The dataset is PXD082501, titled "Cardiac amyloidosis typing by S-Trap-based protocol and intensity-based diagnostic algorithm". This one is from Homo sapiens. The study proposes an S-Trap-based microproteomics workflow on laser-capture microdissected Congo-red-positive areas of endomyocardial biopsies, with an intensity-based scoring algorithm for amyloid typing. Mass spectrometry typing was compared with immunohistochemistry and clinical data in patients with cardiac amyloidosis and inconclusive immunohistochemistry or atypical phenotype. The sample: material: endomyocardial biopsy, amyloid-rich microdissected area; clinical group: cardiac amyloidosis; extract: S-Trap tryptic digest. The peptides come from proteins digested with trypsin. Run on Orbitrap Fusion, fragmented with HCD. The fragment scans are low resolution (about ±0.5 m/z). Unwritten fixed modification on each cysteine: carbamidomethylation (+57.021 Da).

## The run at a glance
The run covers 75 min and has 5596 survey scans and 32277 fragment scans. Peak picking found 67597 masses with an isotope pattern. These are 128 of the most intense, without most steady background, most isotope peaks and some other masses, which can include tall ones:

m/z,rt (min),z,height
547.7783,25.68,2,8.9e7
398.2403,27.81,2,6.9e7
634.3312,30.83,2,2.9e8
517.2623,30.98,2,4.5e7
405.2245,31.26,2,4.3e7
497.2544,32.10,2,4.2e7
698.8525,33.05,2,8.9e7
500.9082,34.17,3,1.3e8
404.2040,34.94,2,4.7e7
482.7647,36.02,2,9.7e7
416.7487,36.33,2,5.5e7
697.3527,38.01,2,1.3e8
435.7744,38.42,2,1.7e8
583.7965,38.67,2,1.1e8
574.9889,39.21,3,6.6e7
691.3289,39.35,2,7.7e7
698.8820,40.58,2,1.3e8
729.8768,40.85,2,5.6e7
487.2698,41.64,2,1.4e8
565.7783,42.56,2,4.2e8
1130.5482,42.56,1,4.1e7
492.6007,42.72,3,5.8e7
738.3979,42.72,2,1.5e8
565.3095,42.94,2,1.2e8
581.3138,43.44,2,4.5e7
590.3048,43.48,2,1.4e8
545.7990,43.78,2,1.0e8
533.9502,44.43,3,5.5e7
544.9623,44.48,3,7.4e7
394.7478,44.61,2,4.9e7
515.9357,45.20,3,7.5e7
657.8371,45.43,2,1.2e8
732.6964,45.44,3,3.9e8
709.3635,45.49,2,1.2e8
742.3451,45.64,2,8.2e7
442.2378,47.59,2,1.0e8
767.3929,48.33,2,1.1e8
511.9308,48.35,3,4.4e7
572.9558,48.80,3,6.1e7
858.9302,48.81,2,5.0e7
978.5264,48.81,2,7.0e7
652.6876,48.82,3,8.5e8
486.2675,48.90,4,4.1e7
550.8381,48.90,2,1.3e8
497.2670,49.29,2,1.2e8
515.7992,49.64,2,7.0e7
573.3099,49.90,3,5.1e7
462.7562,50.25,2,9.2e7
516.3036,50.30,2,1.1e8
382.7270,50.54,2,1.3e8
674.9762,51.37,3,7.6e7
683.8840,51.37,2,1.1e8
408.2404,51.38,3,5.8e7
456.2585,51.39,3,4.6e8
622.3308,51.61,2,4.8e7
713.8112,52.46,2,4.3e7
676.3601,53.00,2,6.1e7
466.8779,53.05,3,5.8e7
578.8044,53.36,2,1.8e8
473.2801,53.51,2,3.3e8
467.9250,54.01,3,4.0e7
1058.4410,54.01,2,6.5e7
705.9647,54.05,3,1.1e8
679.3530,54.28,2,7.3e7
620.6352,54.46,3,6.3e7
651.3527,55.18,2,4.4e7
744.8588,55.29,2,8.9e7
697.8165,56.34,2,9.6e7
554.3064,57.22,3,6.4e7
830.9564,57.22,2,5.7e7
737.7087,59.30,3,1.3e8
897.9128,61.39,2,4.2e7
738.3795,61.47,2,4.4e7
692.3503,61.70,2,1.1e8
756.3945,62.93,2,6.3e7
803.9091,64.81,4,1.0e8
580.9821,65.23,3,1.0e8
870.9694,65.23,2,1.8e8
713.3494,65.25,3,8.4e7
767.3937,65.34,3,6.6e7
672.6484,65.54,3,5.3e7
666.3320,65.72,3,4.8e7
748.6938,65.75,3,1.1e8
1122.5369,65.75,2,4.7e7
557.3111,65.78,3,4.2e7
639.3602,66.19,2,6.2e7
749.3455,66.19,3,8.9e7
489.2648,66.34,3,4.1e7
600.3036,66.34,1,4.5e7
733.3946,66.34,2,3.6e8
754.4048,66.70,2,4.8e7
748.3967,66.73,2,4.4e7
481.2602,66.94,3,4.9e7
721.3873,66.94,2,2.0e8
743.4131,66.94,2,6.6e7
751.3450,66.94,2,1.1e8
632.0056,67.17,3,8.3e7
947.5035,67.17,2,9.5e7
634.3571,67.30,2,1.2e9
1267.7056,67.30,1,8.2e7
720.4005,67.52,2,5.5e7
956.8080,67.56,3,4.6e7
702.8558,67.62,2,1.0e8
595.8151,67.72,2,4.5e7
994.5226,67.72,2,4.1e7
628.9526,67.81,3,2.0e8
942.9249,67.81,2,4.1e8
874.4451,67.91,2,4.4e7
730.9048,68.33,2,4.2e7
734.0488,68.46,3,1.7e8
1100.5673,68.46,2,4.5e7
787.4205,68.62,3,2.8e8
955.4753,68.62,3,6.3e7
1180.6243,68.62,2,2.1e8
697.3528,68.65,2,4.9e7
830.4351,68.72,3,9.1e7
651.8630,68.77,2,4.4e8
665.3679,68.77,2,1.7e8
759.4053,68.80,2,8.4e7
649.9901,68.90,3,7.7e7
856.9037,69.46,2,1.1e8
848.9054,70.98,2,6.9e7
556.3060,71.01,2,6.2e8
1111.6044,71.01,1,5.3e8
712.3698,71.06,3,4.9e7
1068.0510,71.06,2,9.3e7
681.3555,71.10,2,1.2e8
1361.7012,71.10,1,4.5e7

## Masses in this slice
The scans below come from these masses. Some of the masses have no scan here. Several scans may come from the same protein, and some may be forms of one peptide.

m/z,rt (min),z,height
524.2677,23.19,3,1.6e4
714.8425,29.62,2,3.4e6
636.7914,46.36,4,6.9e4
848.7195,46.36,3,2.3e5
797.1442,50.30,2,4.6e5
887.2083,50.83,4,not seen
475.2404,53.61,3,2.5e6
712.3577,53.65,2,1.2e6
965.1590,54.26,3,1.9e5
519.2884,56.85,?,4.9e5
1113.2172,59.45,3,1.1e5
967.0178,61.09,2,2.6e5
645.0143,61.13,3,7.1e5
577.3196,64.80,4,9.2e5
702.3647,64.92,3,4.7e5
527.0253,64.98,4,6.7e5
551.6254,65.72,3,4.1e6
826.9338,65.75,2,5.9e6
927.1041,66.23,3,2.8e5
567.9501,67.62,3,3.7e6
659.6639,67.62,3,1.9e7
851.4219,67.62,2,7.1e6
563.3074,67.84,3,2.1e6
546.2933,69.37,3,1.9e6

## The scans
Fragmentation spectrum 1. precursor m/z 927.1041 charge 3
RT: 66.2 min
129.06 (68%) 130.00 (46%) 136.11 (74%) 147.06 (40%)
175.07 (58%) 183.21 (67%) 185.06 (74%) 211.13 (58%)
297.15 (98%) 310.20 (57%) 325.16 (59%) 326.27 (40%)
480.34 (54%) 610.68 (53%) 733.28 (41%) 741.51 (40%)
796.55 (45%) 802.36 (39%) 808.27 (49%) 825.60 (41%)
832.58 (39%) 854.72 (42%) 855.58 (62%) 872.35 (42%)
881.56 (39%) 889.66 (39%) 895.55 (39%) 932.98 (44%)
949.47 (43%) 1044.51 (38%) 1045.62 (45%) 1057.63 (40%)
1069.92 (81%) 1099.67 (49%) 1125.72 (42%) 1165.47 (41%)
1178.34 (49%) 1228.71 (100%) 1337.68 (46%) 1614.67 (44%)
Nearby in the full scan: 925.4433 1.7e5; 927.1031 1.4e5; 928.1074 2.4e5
Assignment: not identified

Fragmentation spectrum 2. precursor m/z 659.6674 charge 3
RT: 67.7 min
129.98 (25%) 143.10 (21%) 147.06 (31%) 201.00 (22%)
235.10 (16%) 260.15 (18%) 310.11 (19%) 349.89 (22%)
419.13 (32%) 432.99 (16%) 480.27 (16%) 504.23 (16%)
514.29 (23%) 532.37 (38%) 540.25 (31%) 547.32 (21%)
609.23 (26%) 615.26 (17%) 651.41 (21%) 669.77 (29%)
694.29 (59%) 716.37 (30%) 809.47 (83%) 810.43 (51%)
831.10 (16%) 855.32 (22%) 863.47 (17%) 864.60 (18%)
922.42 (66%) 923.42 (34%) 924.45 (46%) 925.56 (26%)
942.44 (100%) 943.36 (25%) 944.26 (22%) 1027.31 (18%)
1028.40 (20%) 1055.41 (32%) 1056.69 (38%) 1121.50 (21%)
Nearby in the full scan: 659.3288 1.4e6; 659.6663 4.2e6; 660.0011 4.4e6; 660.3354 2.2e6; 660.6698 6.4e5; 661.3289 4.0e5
Assignment: ISDSHEDTGILDFSSLLK
Estimated probability: 99%
Protein: Myosin-binding protein C, cardiac-type (MYBPC3, Q14896)
Peak labels: 129.98 y1-NH3 | 147.06 y1 | 201.00 b2 | 260.15 y2 | 540.25 b5 | 547.32 y5 | 694.29 y6 | 809.47 y7 | 810.43 y7+i | 922.42 y8 | 923.42 y8+i | 942.44 b9 | 943.36 b9+i | 1055.41 b10

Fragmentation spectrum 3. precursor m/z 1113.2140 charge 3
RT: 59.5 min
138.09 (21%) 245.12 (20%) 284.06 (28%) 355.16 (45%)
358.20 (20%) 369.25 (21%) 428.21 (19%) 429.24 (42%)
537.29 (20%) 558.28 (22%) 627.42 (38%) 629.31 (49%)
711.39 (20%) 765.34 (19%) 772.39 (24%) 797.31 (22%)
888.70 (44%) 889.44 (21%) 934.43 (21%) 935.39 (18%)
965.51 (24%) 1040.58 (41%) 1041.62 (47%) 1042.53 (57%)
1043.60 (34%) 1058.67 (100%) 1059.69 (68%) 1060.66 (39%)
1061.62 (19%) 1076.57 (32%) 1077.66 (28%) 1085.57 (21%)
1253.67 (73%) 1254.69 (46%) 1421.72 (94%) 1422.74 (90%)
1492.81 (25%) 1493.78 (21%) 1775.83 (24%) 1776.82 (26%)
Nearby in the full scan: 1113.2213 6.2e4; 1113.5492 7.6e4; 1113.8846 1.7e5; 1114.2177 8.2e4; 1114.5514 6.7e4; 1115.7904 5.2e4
Assignment: AEPM(ox)LAPAPAPAEATGAPGEAPAPAAELGESAPSPK
Estimated probability: 90%
Protein: Myosin-binding protein C, cardiac-type (MYBPC3, Q14896)
Peak labels: 358.20 y7^2 | 428.21 y4 | 558.28 b5 | 627.42 y13^2 | 629.31 b6 | 711.39 y15^2 | 772.39 y8 | 797.31 b8 | 888.70 y19^2 | 965.51 b10 | 1085.57 y11 | 1253.67 y13 | 1254.69 y13+i | 1421.72 y15 | 1422.74 y15+i | 1492.81 y16 | 1493.78 y16+i | 1775.83 y19 | 1776.82 y19+i

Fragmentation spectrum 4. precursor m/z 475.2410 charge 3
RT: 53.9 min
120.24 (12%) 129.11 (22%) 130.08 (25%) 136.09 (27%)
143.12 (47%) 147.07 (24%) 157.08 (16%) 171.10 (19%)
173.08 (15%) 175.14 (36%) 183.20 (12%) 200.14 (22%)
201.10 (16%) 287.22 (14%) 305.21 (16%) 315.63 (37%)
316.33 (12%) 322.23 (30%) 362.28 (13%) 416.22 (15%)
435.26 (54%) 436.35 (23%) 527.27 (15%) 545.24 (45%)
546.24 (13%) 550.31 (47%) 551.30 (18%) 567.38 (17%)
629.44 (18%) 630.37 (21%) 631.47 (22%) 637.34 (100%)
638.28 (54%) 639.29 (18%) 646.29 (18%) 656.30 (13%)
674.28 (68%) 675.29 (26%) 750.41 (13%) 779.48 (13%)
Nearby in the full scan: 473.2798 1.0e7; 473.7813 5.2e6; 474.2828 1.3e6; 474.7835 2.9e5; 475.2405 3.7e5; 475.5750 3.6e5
Assignment: GK(me)SEEELSDLFR
Estimated probability: 90%
Protein: Troponin C, slow skeletal and cardiac muscles (TNNC1, P63316)
Peak labels: 157.08 y1-H2O | 175.14 y1 | 200.14 b2 | 287.22 b3 | 305.21 y2-NH3 | 322.23 y2 | 416.22 b4 | 435.26 y3 | 527.27 b5-H2O | 545.24 b5 | 546.24 b5+i | 550.31 y4 | 551.30 y4+i | 637.34 y5 | 638.28 y5+i | 656.30 b6-H2O | 674.28 b6 | 675.29 b6+i | 750.41 y6

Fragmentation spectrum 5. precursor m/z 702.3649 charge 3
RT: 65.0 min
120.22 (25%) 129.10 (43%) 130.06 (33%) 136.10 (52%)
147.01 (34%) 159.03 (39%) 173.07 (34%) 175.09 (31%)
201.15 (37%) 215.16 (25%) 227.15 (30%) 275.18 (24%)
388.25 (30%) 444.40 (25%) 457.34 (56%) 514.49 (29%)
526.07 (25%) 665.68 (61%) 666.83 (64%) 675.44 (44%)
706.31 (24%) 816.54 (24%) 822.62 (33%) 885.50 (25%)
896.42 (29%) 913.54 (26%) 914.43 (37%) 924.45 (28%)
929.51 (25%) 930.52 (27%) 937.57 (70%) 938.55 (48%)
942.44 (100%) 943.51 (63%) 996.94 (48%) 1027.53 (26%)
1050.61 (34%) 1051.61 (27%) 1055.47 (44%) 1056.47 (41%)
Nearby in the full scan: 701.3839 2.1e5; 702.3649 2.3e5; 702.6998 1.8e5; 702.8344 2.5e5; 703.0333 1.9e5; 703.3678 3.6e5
Compared with scan 2, this peptide measures about 128.09 Da heavier. Recurring here: that scan's b2, b9, b10 and y1. Shifted by that mass: scan 2's y2 to 388.25 (y3 here), y5 to 675.44 (y6 here), y6 to 822.62 (y7 here), y7 to 937.57 (y8 here), y8 to 1050.61 (y9 here).
Assignment: ISDSHEDTGILDFSSLLKK
Estimated probability: 99%
Protein: Myosin-binding protein C, cardiac-type (MYBPC3, Q14896)
Peak labels: 120.22 imm(F) | 129.10 y1-H2O | 147.01 y1 | 173.07 a2 | 201.15 b2 | 275.18 y2 | 388.25 y3 | 526.07 y9^2 | 675.44 y6 | 822.62 y7 | 885.50 b8 | 924.45 b9-H2O | 937.57 y8 | 938.55 y8+i | 942.44 b9 | 943.51 b9+i | 996.94 y18^2 | 1050.61 y9 | 1051.61 y9+i | 1055.47 b10

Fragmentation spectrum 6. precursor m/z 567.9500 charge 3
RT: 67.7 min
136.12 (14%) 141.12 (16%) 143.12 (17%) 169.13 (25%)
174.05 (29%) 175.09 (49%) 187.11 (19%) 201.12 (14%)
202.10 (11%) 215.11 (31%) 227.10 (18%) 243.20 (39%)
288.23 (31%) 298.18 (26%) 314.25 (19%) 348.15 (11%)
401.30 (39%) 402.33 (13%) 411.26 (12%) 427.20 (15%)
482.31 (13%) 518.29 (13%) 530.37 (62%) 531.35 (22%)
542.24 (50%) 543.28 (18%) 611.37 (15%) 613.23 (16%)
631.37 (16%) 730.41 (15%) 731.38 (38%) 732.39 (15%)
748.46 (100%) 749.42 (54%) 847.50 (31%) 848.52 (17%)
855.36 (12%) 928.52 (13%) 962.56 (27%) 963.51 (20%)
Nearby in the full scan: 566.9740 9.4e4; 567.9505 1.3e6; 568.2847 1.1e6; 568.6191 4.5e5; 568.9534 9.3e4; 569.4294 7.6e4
Assignment: LEAPAEEDVW(diox)EILR
Estimated probability: 90%
Protein: Myosin-binding protein C, cardiac-type (MYBPC3, Q14896)
Peak labels: 175.09 y1 | 201.12 y3^2 | 215.11 a2 | 243.20 b2 | 288.23 y2 | 314.25 b3 | 401.30 y3 | 402.33 y3+i | 411.26 b4 | 482.31 b5 | 530.37 y4 | 531.35 y4+i | 611.37 b6 | 730.41 y12^2 or y5-H2O | 731.38 y5-NH3 | 732.39 y5-NH3+i | 748.46 y5 | 749.42 y5+i | 847.50 y6 | 848.52 y6+i | 855.36 b8 | 962.56 y7 | 963.51 y7+i

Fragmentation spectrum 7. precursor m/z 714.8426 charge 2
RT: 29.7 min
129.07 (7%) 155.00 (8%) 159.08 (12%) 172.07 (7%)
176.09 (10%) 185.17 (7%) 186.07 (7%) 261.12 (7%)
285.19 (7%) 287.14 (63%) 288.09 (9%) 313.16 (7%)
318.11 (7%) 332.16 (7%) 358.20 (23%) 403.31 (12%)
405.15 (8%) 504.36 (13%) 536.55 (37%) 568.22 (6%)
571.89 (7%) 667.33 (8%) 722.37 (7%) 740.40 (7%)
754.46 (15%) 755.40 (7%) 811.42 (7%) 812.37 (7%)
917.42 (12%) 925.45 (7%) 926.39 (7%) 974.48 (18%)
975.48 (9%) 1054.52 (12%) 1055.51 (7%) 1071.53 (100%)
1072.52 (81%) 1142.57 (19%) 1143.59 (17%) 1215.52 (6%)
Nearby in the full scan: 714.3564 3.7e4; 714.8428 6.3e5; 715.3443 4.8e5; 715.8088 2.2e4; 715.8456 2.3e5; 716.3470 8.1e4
Assignment: TGQAPGYSYTAANK
Estimated probability: 99%
Protein: Cytochrome c (CYCS, P99999)
Peak labels: 129.07 y1-H2O | 159.08 b2 | 261.12 y2 | 287.14 b3 | 332.16 y3 | 358.20 b4 | 403.31 y4 | 504.36 y5 | 536.55 y10^2 | 571.89 y11^2 | 667.33 y6 | 754.46 y7 | 755.40 y7+i | 917.42 y8 | 925.45 b9 | 974.48 y9 | 975.48 y9+i | 1054.52 y10-NH3 | 1055.51 y10-NH3+i | 1071.53 y10 | 1072.52 y10+i | 1142.57 y11 | 1143.59 y11+i

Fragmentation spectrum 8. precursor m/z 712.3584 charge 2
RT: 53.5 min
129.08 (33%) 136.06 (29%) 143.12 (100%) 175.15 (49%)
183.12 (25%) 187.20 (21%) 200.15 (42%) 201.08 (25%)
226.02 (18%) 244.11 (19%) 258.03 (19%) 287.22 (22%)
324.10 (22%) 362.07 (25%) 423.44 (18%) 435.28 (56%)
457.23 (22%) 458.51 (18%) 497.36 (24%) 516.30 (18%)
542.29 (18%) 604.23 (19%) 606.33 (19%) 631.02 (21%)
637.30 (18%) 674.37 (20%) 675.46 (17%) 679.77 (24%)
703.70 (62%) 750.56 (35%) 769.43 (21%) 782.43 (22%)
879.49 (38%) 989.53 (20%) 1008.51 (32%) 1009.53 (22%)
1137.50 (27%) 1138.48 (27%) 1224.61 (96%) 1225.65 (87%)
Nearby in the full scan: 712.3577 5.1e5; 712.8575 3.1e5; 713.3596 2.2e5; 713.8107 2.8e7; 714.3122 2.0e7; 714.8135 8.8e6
Same neutral mass as scan 4, at another charge and at about the same time. The peaks in common include that scan's b2, b3, b6, y1, y3, y5 and y6.
Assignment: GK(me)SEEELSDLFR
Estimated probability: 90%
Protein: Troponin C, slow skeletal and cardiac muscles (TNNC1, P63316)
Peak labels: 175.15 y1 | 183.12 b2-NH3 | 200.15 b2 | 287.22 b3 | 435.28 y3 | 637.30 y5 | 674.37 b6 | 703.70 p-H2O^2 | 750.56 y6 | 769.43 b7-H2O | 879.49 y7 | 989.53 b9 | 1008.51 y8 | 1009.53 y8+i | 1137.50 y9 | 1224.61 y10 | 1225.65 y10+i

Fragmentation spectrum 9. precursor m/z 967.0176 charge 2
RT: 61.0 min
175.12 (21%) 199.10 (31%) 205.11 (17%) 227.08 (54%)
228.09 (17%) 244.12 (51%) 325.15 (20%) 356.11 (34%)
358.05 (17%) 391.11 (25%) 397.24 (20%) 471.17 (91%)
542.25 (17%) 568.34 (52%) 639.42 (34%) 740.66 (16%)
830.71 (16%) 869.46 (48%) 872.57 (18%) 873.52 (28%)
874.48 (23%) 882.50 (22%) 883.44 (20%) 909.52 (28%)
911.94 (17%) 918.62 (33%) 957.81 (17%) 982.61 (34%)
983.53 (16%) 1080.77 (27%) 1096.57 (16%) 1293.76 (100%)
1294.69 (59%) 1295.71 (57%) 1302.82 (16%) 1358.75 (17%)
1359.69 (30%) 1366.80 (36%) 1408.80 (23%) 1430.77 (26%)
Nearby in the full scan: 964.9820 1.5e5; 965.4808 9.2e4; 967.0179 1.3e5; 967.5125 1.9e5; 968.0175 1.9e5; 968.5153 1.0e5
Assignment: NATALAPGK(me)NVEIHAEGAR
Estimated probability: 85%
Could also be: another sequence or form (15%)
Protein: Obscurin (OBSCN, Q5VST9)
Peak labels: 175.12 y1 | 358.05 b4 | 471.17 b5 | 542.25 b6 | 639.42 b7 | 882.50 y8 | 957.81 p-H2O^2 | 1293.76 b13 | 1294.69 y12 | 1295.71 y12+i | 1430.77 b14

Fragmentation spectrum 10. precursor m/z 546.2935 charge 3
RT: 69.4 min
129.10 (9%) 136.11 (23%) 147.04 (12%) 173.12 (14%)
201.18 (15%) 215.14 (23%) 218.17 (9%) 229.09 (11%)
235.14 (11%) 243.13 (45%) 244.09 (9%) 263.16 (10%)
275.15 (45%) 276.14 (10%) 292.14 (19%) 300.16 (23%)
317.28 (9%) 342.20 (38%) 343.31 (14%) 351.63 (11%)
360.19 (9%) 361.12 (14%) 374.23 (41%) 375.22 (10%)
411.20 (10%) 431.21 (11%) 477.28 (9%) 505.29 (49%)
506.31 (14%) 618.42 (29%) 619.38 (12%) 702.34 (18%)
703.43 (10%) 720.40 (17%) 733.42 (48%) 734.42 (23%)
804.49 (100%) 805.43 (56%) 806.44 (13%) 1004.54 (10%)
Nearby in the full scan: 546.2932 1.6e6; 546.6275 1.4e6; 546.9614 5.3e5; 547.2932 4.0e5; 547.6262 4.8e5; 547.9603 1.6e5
Assignment: LEVYQSIADLMVGAK
Estimated probability: 99%
Protein: Myosin-binding protein C, cardiac-type (MYBPC3, Q14896)
Peak labels: 129.10 y1-H2O | 136.11 imm(Y) | 147.04 y1 | 215.14 a2 | 218.17 y2 | 243.13 b2 | 275.15 y3 | 317.28 b5^2 | 342.20 b3 | 374.23 y4 | 375.22 y4+i | 477.28 a4 | 505.29 y5 or b4 | 618.42 y6 | 619.38 y6+i | 702.34 b6-H2O | 703.43 b6-H2O+i | 720.40 b6 | 733.42 y7 | 734.42 y7+i | 804.49 y8 | 805.43 y8+i | 1004.54 y10

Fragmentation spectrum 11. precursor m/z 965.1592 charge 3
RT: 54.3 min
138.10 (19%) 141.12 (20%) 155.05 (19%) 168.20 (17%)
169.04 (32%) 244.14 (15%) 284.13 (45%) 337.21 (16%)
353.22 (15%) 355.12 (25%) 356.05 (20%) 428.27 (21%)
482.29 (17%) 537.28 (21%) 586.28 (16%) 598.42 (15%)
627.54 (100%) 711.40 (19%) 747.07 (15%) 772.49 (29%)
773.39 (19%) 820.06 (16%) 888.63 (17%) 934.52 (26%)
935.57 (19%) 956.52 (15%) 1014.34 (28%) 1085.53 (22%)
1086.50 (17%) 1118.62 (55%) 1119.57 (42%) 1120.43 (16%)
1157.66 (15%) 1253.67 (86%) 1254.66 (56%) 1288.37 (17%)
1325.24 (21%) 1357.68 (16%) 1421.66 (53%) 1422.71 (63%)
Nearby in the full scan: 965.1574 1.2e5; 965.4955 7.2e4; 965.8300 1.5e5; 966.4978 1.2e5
Against scan 3, this peptide measures about 444.16 Da lighter. Shared peaks include scan 3's y4, y8, y11, y13, y13^2, y15, y15^2 and y19^2. Moved by the same mass: scan 3's b8 to 353.22 (b4 here).
Assignment: LAPAPAPAEATGAPGEAPAPAAELGESAPSPK
Estimated probability: 90%
Protein: Myosin-binding protein C, cardiac-type (MYBPC3, Q14896)
Peak labels: 244.14 y2 | 353.22 b4 | 428.27 y4 | 482.29 y5-NH3 | 586.28 y6 | 627.54 y13^2 | 711.40 y15^2 | 747.07 y16^2 | 772.49 y8 | 888.63 y19^2 | 1085.53 y11 | 1086.50 y11+i | 1118.62 b13 | 1119.57 b13+i | 1253.67 y13 | 1254.66 y13+i | 1421.66 y15

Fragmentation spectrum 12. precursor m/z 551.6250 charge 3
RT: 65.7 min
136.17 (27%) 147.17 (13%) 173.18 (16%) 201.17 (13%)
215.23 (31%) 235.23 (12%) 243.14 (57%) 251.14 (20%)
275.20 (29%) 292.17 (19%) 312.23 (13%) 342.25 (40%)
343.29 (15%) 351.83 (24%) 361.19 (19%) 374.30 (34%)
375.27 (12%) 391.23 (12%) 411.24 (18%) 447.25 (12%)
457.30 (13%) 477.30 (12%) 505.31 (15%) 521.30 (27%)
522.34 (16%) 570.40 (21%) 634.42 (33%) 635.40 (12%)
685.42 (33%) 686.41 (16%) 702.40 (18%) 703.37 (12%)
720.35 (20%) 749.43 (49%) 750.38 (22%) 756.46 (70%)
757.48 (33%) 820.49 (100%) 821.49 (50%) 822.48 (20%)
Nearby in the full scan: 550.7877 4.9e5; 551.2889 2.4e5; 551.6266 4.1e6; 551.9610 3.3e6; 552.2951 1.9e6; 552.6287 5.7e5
Relative to scan 10, this peptide measures about 15.99 Da heavier. The peaks in common include that scan's b2, b3, b6, y1, y3 and y4. Shifted by that mass: that scan's y6 to 634.42, y7 to 749.43, y8 to 820.49.
Assignment: LEVYQSIADLM(ox)VGAK
Estimated probability: 99%
Protein: Myosin-binding protein C, cardiac-type (MYBPC3, Q14896)
Peak labels: 136.17 imm(Y) | 147.17 y1 | 201.17 y2-NH3 | 215.23 a2 | 243.14 b2 | 275.20 y3 | 342.25 b3 | 374.30 y4 | 477.30 a4 | 505.31 b4 | 521.30 y5 | 634.42 y6 | 635.40 y6+i | 702.40 b6-H2O | 720.35 b6 | 749.43 y7 | 750.38 y7+i | 820.49 y8 | 821.49 y8+i

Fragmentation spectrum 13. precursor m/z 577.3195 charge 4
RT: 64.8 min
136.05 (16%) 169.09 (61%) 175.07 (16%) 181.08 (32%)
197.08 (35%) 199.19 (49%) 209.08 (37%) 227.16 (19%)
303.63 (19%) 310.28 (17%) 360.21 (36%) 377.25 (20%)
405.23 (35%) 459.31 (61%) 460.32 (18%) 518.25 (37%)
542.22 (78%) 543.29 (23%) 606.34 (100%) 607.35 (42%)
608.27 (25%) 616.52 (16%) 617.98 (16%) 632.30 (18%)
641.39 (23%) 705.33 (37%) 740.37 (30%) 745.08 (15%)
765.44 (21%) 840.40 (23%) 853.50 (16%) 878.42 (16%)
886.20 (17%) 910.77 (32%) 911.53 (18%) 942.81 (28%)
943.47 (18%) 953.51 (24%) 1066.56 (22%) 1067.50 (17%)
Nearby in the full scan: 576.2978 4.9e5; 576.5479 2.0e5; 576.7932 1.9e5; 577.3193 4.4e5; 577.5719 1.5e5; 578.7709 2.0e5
Assignment: EPPVLITRPLEDQLVM(ox)VGQR
Estimated probability: 99%
Protein: Myosin-binding protein C, cardiac-type (MYBPC3, Q14896)
Peak labels: 175.07 y1 | 199.19 a2 | 209.08 b2-H2O | 227.16 b2 | 303.63 y5^2 | 360.21 y3 | 405.23 b4-H2O | 459.31 y4 | 460.32 y4+i | 518.25 b5-H2O | 606.34 y5 | 607.35 y5+i | 705.33 y6 | 745.08 b13^2 | 886.20 y15^2 | 942.81 y16^2 | 1066.56 b19^2

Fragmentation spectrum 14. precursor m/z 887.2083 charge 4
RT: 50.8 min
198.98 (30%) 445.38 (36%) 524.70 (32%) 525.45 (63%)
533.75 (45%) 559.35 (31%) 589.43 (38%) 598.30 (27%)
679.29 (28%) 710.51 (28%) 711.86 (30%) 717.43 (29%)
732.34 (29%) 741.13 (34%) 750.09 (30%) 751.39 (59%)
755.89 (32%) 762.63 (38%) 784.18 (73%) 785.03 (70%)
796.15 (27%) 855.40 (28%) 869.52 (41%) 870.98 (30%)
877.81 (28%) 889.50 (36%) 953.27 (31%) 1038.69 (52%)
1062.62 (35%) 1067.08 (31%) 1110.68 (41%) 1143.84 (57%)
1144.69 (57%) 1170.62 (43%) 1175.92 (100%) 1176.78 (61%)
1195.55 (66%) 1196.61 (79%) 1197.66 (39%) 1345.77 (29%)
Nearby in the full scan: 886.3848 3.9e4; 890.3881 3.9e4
Assignment: ARVHVSEEGTEPEAM(ox)LQVLGPKPALPAGTEDTAK via the M+1 peak
Estimated probability: 65%
Could also be: ARVHVSEEGTEPEAMLQVLGP(ox)KPALPAGTEDTAK via the M+1 peak (15%); another sequence or form (20%)
Too few site-determining ions to place the modification firmly.
Protein: Gelsolin (GSN, P06396), if the peptide is right
Peak labels (top candidate): 445.38 y9^2 | 533.75 b10^2 | 598.30 b11^2 | 679.29 y20-H2O^3 | 717.43 b20^3 | 750.09 b21^3 | 889.50 y9 | 1062.62 y21^2 | 1170.62 y12 | 1175.92 y23^2 | 1195.55 b11

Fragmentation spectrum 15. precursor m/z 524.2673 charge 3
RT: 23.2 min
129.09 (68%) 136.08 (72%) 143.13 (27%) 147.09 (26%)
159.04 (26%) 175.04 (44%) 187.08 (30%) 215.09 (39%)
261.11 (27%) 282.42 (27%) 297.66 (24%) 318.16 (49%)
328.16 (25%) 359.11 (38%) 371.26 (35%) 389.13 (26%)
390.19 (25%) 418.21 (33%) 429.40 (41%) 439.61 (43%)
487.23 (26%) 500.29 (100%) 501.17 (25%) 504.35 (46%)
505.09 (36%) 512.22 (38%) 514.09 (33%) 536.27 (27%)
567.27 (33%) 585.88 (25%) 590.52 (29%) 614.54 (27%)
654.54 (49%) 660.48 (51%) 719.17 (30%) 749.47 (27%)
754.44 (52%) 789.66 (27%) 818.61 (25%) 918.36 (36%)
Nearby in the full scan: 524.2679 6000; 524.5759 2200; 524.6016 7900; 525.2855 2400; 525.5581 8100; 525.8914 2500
Compared with scan 7, the neutral mass is about 142.11 Da heavier. The peaks in common include that scan's y2, y5, y7 and y10^2. Moved by the same mass: scan 7's b3 to 429.40 (b4 here), b4 to 500.29 (b5 here).
Assignment: K(me)TGQAPGYSYTAANK
Estimated probability: 90%
Protein: Cytochrome c (CYCS, P99999)
Peak labels: 129.09 y1-H2O | 136.08 imm(Y) | 147.09 y1 | 261.11 y2 | 328.16 b7^2 | 429.40 b4 | 487.23 y5-NH3 | 500.29 b5 | 501.17 b5+i | 504.35 y5 | 536.27 y10^2 | 654.54 b7 | 754.44 y7

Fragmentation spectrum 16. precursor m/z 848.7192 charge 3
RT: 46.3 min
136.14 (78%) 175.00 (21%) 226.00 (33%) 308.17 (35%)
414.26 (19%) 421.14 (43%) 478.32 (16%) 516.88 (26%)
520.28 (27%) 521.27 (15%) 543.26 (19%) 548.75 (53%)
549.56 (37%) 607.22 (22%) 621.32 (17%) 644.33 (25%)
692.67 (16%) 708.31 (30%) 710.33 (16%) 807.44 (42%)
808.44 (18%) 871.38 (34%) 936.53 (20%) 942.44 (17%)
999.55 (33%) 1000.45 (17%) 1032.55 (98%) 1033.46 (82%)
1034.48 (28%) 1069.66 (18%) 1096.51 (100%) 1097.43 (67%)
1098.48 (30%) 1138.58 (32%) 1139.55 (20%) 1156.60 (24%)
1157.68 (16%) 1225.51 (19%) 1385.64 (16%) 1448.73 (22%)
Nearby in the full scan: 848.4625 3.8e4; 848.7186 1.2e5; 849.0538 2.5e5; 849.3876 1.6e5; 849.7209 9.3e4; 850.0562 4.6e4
Assignment: VAHIVTGEM(ox)DSYEPGAYTEGVM(ox)R
Estimated probability: 99%
Protein: Catenin alpha-3 (CTNNA3, Q9UI47)
Peak labels: 136.14 imm(Y) | 175.00 y1 | 308.17 b3 | 421.14 y3 | 478.32 y4 | 520.28 b5 | 548.75 y10^2 | 607.22 y5 | 621.32 b6 | 708.31 y6 | 807.44 b8 | 808.44 b8+i | 871.38 y7 | 936.53 b9-H2O | 942.44 y8 | 999.55 y9 | 1000.45 y9+i | 1069.66 b10 | 1096.51 y10 | 1097.43 y10+i | 1156.60 b11 | 1157.68 b11+i | 1225.51 y11 | 1448.73 b13

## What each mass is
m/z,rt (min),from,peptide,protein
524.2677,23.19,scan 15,K(me)TGQAPGYSYTAANK,CYCS
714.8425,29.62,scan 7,TGQAPGYSYTAANK,CYCS
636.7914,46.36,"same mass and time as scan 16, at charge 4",VAHIVTGEM(ox)DSYEPGAYTEGVM(ox)R,CTNNA3
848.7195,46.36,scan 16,VAHIVTGEM(ox)DSYEPGAYTEGVM(ox)R,CTNNA3
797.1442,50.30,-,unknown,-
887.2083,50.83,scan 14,ARVHVSEEGTEPEAM(ox)LQVLGPKPALPAGTEDTAK via the M+1 peak (uncertain),"GSN, if the peptide is right"
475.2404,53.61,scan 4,GK(me)SEEELSDLFR,TNNC1
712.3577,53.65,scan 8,GK(me)SEEELSDLFR,TNNC1
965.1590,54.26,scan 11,LAPAPAPAEATGAPGEAPAPAAELGESAPSPK,MYBPC3
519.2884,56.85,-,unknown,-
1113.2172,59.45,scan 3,AEPM(ox)LAPAPAPAEATGAPGEAPAPAAELGESAPSPK,MYBPC3
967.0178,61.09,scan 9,NATALAPGK(me)NVEIHAEGAR,OBSCN
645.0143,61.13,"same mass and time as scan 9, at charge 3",NATALAPGK(me)NVEIHAEGAR,OBSCN
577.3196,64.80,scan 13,EPPVLITRPLEDQLVM(ox)VGQR,MYBPC3
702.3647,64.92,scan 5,ISDSHEDTGILDFSSLLKK,MYBPC3
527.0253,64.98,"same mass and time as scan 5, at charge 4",ISDSHEDTGILDFSSLLKK,MYBPC3
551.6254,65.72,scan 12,LEVYQSIADLM(ox)VGAK,MYBPC3
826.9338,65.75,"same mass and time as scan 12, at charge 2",LEVYQSIADLM(ox)VGAK,MYBPC3
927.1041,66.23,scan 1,unknown,-
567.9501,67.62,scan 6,LEAPAEEDVW(diox)EILR,MYBPC3
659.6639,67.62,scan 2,ISDSHEDTGILDFSSLLK,MYBPC3
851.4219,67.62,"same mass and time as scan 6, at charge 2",LEAPAEEDVW(diox)EILR,MYBPC3
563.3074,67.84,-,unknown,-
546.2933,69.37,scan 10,LEVYQSIADLMVGAK,MYBPC3

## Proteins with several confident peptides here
- Scans 2, 3, 5, 6, 10, 11, 12 and 13: 7 peptides of Myosin-binding protein C, cardiac-type (MYBPC3, Q14896). These scans cover residues 100-135, 283-301, 313-326, 451-470 and 545-559 of its 1274 residues.
- Scans 7 and 15: 2 peptides of Cytochrome c (CYCS, P99999). These scans cover residues 40-54 of its 105 residues.